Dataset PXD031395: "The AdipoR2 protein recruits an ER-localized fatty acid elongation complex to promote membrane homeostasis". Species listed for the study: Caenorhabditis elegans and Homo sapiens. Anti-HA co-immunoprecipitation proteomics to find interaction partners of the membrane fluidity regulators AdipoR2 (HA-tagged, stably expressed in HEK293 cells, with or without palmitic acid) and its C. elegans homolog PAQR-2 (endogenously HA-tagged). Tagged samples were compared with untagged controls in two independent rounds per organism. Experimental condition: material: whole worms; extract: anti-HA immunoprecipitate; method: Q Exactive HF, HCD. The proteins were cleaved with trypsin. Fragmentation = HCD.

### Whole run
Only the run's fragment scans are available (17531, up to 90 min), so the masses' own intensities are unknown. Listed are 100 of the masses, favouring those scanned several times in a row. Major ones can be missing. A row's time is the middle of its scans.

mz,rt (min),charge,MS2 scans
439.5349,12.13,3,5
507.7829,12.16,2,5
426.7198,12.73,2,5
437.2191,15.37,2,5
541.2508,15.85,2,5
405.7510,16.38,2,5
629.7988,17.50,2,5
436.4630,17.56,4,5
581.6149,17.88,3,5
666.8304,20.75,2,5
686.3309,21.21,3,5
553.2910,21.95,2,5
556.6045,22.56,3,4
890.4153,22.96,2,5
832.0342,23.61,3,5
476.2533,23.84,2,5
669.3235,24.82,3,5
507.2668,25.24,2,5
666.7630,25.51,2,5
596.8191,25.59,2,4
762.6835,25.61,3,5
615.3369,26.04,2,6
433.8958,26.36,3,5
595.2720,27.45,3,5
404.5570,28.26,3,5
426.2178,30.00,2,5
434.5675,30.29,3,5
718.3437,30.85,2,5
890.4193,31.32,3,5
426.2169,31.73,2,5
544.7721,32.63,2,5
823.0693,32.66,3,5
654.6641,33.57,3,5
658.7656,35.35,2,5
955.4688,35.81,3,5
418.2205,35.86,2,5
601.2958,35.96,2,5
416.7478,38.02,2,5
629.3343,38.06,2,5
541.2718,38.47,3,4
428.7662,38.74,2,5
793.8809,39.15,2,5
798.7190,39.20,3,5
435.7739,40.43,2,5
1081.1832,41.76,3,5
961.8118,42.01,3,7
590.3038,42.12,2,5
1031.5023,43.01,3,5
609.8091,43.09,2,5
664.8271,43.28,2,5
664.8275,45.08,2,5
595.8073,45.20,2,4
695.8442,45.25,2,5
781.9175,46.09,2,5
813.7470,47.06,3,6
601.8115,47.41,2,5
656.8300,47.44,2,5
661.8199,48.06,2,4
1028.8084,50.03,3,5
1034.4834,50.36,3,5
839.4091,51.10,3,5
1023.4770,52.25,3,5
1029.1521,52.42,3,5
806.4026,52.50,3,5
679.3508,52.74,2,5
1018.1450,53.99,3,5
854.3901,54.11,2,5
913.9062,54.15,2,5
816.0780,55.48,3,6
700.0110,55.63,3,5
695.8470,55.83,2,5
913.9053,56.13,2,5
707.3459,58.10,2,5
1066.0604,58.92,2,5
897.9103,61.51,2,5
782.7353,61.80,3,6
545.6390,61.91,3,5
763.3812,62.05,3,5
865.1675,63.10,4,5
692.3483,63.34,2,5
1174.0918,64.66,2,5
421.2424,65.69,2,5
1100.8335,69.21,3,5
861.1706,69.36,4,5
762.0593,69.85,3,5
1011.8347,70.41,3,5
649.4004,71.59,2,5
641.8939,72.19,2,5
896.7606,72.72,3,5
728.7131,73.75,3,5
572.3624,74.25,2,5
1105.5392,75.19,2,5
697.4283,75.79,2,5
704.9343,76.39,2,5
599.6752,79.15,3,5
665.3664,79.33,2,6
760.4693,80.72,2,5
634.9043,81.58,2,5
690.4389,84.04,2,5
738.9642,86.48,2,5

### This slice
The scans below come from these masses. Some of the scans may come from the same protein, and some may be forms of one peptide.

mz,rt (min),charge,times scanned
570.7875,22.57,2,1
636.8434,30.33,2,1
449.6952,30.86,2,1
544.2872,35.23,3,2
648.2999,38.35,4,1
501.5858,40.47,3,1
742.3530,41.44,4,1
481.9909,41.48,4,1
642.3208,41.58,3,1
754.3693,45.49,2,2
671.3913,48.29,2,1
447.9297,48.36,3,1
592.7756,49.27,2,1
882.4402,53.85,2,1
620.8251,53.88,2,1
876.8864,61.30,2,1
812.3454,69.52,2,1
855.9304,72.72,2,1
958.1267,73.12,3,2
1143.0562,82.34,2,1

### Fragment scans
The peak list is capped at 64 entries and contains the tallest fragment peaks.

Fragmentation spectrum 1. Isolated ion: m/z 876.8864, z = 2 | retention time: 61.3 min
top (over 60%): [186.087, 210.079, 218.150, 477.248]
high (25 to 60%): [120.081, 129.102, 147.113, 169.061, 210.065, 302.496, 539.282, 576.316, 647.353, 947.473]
Rank 1: GQNC(+45.99)EQVNWAVGAMAK via the M+1 peak
Estimated probability: 0.90
Marked peaks:
y1-H2O 129.10
y1 147.11
b2-NH3 169.06
b2 186.09
y2 218.15
y5 477.25
y6 576.32
y7 647.35
y9 947.47

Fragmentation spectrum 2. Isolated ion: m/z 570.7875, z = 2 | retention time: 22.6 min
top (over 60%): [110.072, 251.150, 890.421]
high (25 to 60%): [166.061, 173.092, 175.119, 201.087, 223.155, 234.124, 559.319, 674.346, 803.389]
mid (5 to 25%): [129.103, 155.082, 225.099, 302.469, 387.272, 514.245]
Rank 1: LHSEN(+0.98)GDLVR
Estimated probability: 0.99
Marked peaks:
imm(H) 110.07
y1 175.12
a2 223.16
internal HS 225.10
b2 251.15
y3 387.27
y9 2+ 514.25
y5 559.32
y6 674.35
y7 803.39
y8 890.42

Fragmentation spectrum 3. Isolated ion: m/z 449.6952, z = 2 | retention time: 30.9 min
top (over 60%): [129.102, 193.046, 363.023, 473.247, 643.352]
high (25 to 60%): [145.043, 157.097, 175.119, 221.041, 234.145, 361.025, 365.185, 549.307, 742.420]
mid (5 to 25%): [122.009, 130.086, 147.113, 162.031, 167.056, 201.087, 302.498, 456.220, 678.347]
Rank 1: C(+45.99)AEAIMSK
Estimated probability: 0.98
Marked peaks:
a1 122.01
y1-H2O 129.10
y1-NH3 130.09
y1 147.11
a2 193.05
b2 221.04
y2 234.15
y3 365.19
y5 549.31
y6 678.35

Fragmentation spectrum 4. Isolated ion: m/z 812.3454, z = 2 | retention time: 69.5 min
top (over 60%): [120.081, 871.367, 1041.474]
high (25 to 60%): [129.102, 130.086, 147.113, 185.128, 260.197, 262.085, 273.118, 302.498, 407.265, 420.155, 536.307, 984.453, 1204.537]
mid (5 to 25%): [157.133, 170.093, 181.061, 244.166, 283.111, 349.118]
Rank 1: ASNM(+15.99)YGIGC(+45.99)EEFLK
Estimated probability: 0.99
Marked peaks:
imm(F) 120.08
y1-H2O 129.10
y1-NH3 130.09
y1 147.11
y2 260.20
internal NM(+15.99) 262.09
b3 273.12
internal SNM(+15.99) 349.12
y3 407.27
b4 420.16
y4 536.31
y7 871.37
y8 984.45
y9 1041.47
y10 1204.54

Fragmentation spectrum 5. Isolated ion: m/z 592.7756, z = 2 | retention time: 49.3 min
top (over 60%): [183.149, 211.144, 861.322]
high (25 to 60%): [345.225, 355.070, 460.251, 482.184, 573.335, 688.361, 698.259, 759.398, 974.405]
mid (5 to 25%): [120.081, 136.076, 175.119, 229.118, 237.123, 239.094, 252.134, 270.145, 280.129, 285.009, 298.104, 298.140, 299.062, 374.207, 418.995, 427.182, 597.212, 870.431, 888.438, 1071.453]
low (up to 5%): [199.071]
Rank 1: LPIYTDSC(+45.99)AR
Estimated probability: 0.99
Marked peaks:
imm(Y) 136.08
y1 175.12
a2 183.15
b2 211.14
internal PIY 374.21
y4 482.18
y5 597.21
y6 698.26
y7 861.32
y8 974.41
y9 1071.45

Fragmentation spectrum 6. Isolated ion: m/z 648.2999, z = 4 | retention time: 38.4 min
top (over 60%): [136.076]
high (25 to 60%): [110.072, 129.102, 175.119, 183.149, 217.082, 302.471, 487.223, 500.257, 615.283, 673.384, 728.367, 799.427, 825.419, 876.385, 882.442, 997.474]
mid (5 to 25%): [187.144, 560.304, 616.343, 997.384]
Rank 1: KSSAHSDYPISEQYDGPLDSTHR
Estimated probability: 0.90
Marked peaks:
imm(H) 110.07
imm(Y) 136.08
y1 175.12
internal SE 217.08
b9 2+ 487.22
y4 500.26
y5 615.28
y6 728.37
y7 825.42
b8 876.39
y8 882.44
y9 997.47

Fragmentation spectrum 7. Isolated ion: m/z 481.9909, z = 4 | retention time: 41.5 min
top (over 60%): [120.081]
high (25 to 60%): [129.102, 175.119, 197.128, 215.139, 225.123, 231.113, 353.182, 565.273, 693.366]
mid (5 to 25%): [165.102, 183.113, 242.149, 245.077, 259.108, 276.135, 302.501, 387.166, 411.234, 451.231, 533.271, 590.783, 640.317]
Rank 1: ELQFQVDEDKKNFER
Estimated probability: 0.99
Marked peaks:
imm(F) 120.08
y1 175.12
a2 215.14
b2-H2O 225.12
internal LQ 242.15
internal DE 245.08
internal QF 276.14
b3-H2O 353.18
y6 2+ 411.23
y3 451.23
y8 2+ 533.27
y4 565.27
y9 2+ 590.78
y10 2+ 640.32
y5 693.37

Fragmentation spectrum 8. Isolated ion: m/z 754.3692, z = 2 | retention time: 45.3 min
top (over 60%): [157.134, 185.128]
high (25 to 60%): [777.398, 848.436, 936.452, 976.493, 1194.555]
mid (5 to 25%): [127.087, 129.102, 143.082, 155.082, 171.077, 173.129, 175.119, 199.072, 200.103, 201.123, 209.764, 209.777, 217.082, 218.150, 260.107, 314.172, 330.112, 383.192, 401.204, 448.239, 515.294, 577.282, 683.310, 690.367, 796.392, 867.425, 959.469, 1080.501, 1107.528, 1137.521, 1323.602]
Rank 1: ALESMQASLETEAK
Estimated probability: 0.99
Marked peaks:
y1-H2O 129.10
a2 157.13
b2 185.13
internal ES-H2O 199.07
internal QA 200.10
y2-NH3 201.12
internal ES 217.08
y2 218.15
internal MQ 260.11
b3 314.17
b4-H2O 383.19
b4 401.20
y4 448.24
y5 577.28
y6 690.37
y7 777.40
y8 848.44
y9-NH3 959.47
y9 976.49
y10 1107.53
y11 1194.56
y12 1323.60

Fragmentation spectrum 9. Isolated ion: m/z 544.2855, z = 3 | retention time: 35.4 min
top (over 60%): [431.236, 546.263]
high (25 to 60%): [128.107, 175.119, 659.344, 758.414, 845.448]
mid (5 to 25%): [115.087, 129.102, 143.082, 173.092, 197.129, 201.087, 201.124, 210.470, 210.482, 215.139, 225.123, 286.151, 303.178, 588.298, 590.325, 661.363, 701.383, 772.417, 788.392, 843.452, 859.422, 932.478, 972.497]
Rank 1: KKTDDLAAELDGAQR
Estimated probability: 0.99
Marked peaks:
internal AA-CO 115.09
b2 2+ 129.10
internal AA 143.08
internal AE-CO 173.09
y1 175.12
internal AE 201.09
y2-NH3 286.15
y2 303.18
y4 431.24
y5 546.26
b5 588.30
y6 659.34
b6 701.38
b7 772.42
y7 788.39
b8 843.45
y8 859.42
b9 972.50

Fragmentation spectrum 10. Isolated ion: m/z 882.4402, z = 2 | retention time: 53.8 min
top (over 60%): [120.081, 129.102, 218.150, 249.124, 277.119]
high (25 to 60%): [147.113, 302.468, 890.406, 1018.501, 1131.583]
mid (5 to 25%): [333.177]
Rank 1: FEGEGLLKADELEDAK
Estimated probability: 0.90
Marked peaks:
imm(F) 120.08
y1-H2O 129.10
y1 147.11
y2 218.15
a2 249.12
b2 277.12
y3 333.18
y8 890.41
y9 1018.50
y10 1131.58

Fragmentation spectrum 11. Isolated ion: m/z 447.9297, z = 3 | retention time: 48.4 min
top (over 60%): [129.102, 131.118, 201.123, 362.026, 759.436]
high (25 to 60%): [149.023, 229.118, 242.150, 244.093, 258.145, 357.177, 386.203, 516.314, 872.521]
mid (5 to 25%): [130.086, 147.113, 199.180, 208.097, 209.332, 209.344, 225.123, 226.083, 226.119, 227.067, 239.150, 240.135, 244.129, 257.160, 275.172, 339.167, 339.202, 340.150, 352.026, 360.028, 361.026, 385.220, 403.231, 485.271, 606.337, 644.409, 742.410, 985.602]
Rank 1: LQDLIDKLQQK
Estimated probability: 0.99
Marked peaks:
y1-H2O 129.10
y1-NH3 130.09
y1 147.11
internal DL-CO 201.12
b2-NH3 225.12
internal DL 229.12
b2 242.15
internal QD 244.09
internal DK 244.13
y2-H2O 257.16
y2-NH3 258.15
y2 275.17
b3-H2O 339.17
b3-NH3 340.15
b3 357.18
y3-H2O 385.22
y3-NH3 386.20
y3 403.23
internal DKLQ 485.27
y4 516.31
y10-NH3 2+ 606.34
y5 644.41
y6-NH3 742.41
y6 759.44
y7 872.52
y8 985.60

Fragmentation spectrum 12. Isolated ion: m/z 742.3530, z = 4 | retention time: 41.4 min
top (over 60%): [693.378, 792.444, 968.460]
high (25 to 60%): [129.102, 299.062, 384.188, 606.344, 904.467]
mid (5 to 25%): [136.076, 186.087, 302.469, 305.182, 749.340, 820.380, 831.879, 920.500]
Rank 1: KQAEYEAADARDQANEANAQVSSLTSAK
Estimated probability: 0.90
Marked peaks:
y1-H2O 129.10
imm(Y) 136.08
internal AN 186.09
y3 305.18
y6 606.34
y7 693.38
b6 749.34
y8 792.44
b7 820.38
y9 920.50

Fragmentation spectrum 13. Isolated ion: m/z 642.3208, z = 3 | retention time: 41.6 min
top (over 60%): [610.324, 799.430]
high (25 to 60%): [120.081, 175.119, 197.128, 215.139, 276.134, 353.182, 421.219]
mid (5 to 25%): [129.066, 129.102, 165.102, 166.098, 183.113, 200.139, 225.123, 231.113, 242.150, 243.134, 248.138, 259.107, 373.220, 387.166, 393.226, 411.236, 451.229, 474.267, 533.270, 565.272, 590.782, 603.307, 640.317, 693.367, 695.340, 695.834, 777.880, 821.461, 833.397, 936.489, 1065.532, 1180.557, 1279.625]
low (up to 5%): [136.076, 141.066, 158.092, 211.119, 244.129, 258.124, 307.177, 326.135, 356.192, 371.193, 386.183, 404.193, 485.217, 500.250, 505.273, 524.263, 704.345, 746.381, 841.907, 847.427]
Same neutral mass as scan 7, at another charge and at about the same time. The peaks in common include that scan's y1, y3, y4, y5, y6 2+, y8 2+, y9 2+ and y10 2+.
Rank 1: ELQFQVDEDKKNFER
Estimated probability: 0.99
Marked peaks:
imm(F) 120.08
y1-NH3 158.09
y1 175.12
a2 215.14
b2-H2O 225.12
internal LQ 242.15
b2 243.13
internal DK 244.13
internal QF-CO 248.14
internal QF 276.13
b3-H2O 353.18
b3 371.19
internal QFQ 404.19
y6 2+ 411.24
y3 451.23
b4-H2O 500.25
y8-H2O 2+ 524.26
y8 2+ 533.27
y4 565.27
y9 2+ 590.78
y10 2+ 640.32
y5 693.37
y11-H2O 2+ 695.34
y11-NH3 2+ 695.83
y11 2+ 704.35
y12 2+ 777.88
y6 821.46
y13-NH3 2+ 833.40
y13 2+ 841.91
y7 936.49
y8 1065.53
y9 1180.56
y10 1279.63

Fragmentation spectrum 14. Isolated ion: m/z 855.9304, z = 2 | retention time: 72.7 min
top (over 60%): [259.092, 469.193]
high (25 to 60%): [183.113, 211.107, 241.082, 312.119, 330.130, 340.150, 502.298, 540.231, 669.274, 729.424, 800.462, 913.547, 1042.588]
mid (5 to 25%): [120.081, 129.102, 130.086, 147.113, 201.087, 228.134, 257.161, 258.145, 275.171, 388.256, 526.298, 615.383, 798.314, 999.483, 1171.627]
Rank 1: (-17.03)-QVEEAEELANLNLQK
Estimated probability: 0.99
Marked peaks:
y1-H2O 129.10
y1-NH3 130.09
y1 147.11
a2 183.11
internal EA 201.09
b2 211.11
internal NL 228.13
internal EE-H2O 241.08
y2-H2O 257.16
y2-NH3 258.15
internal EE 259.09
y2 275.17
internal EEA-H2O 312.12
internal EEA 330.13
b3 340.15
y3 388.26
b4 469.19
y4 502.30
b5 540.23
y5 615.38
b6 669.27
y6 729.42
b7 798.31
y7 800.46
y8 913.55
y9 1042.59
y10 1171.63

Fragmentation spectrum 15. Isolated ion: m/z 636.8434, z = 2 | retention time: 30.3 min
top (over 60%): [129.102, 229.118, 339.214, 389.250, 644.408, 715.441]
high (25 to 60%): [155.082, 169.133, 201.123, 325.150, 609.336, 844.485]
Rank 1: LDEAEAAALKGGK
Estimated probability: 0.90
Marked peaks:
y1-H2O 129.10
a2 201.12
b2 229.12
y4 389.25
y7 644.41
y8 715.44
y9 844.49

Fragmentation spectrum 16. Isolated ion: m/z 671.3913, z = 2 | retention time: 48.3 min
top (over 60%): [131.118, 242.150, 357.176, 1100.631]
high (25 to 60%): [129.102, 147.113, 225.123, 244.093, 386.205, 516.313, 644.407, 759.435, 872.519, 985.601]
The same neutral mass as scan 11, in a different charge state and at about the same time. Recurring here: that scan's b2, b3, y1, y4, y5, y6, y7 and y8.
Rank 1: LQDLIDKLQQK
Estimated probability: 0.99
Marked peaks:
y1-H2O 129.10
y1 147.11
b2-NH3 225.12
b2 242.15
internal QD 244.09
b3 357.18
y3-NH3 386.21
y4 516.31
y5 644.41
y6 759.44
y7 872.52
y8 985.60
y9 1100.63

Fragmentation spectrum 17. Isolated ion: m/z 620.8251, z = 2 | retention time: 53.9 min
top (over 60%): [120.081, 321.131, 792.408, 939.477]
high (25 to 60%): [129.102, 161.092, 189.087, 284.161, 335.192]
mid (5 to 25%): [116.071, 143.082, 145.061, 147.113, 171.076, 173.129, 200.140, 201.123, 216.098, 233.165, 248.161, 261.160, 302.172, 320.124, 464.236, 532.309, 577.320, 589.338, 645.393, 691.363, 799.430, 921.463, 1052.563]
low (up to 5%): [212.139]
Rank 1: TSLFTNLESTK
Estimated probability: 0.99
Marked peaks:
imm(F) 120.08
y1-H2O 129.10
y1 147.11
a2 161.09
b2-H2O 171.08
internal SL-CO 173.13
b2 189.09
internal SL 201.12
internal TN 216.10
internal LF-CO 233.17
y2 248.16
internal LF 261.16
b3-H2O 284.16
b3 302.17
y3 335.19
y4 464.24
y5 577.32
y6 691.36
y7 792.41
y8-H2O 921.46
y8 939.48
y9 1052.56

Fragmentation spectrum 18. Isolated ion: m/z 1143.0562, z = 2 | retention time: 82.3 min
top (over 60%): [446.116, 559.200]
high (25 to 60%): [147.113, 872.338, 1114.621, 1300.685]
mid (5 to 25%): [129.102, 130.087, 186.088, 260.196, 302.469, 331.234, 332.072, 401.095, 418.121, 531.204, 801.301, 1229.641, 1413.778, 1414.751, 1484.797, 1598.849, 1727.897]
Rank 1: (-17.03)-QC(+45.99)ANLQNAIADAEQRGELALK
Estimated probability: 0.99
Marked peaks:
y1-H2O 129.10
y1-NH3 130.09
y1 147.11
internal AN 186.09
y2 260.20
y3 331.23
b3 332.07
a4 418.12
b4 446.12
a5 531.20
b5 559.20
b7 801.30
b8 872.34
y10 1114.62
y11 1229.64
y12 1300.69
y13 1413.78
y14 1484.80
y15 1598.85

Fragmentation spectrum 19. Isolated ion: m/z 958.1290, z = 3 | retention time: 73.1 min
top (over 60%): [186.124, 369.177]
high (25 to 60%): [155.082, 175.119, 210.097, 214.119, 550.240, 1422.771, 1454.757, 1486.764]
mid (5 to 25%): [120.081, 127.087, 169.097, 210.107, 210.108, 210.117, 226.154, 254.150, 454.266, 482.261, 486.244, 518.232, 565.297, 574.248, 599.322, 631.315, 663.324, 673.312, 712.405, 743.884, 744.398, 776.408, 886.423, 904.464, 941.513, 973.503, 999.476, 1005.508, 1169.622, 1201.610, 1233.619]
Rank 1: no reliable match

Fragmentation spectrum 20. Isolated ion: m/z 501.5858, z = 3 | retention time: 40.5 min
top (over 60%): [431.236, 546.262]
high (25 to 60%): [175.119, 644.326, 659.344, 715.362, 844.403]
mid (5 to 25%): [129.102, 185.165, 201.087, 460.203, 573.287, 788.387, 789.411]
Compared with scan 9, the neutral mass is about 128.10 Da lighter. The peaks in common include that scan's y1, y4, y5, y6 and y7. Moved by the same mass: that scan's b5 to 460.20 (b4 here), b6 to 573.29 (b5 here), b7 to 644.33 (b6 here), b8 to 715.36 (b7 here), b9 to 844.40 (b8 here).
Rank 1: KTDDLAAELDGAQR
Estimated probability: 0.99
Marked peaks:
y1 175.12
internal AE 201.09
y4 431.24
b4 460.20
y5 546.26
b5 573.29
b6 644.33
y6 659.34
b7 715.36
y7 788.39
b8 844.40

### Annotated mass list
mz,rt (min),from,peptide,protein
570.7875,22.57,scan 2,LHSEN(+0.98)GDLVR,unc-54
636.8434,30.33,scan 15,LDEAEAAALKGGK,unc-54
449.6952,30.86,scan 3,C(+45.99)AEAIMSK,unc-54
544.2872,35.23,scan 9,KKTDDLAAELDGAQR,unc-54
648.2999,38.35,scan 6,KSSAHSDYPISEQYDGPLDSTHR,63 kDa sperm flagellar membrane protein (G5EBP5)
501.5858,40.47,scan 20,KTDDLAAELDGAQR,unc-54
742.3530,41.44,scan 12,KQAEYEAADARDQANEANAQVSSLTSAK,unc-54
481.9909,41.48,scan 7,ELQFQVDEDKKNFER,unc-54
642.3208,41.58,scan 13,ELQFQVDEDKKNFER,unc-54
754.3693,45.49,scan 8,ALESMQASLETEAK,unc-54
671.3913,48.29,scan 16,LQDLIDKLQQK,unc-54
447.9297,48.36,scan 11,LQDLIDKLQQK,unc-54
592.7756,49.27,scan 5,LPIYTDSC(+45.99)AR,unc-54
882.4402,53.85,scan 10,FEGEGLLKADELEDAK,unc-54
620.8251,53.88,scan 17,TSLFTNLESTK,unc-54
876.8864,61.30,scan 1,GQNC(+45.99)EQVNWAVGAMAK via the M+1 peak,unc-54
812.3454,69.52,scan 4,ASNM(+15.99)YGIGC(+45.99)EEFLK,unc-54
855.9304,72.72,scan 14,(-17.03)-QVEEAEELANLNLQK,unc-54
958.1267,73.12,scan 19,unknown,-
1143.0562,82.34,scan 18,(-17.03)-QC(+45.99)ANLQNAIADAEQRGELALK,"KRT5 of Homo sapiens (or a close relative), a contaminant"

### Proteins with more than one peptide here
- Scans 1, 2, 3, 4, 5, 7, 8, 9, 10, 11, 12, 13, 14, 15, 16, 17 and 20: 15 peptides of Myosin-4 (unc-54, P02566, Caenorhabditis elegans). These scans cover residues 127-136, 382-395, 412-427, 746-753, 894-904, 1289-1298, 1384-1399, 1467-1481, 1602-1615, 1709-1736, 1806-1818, 1858-1883 and 1890-1904 of its 1963 residues.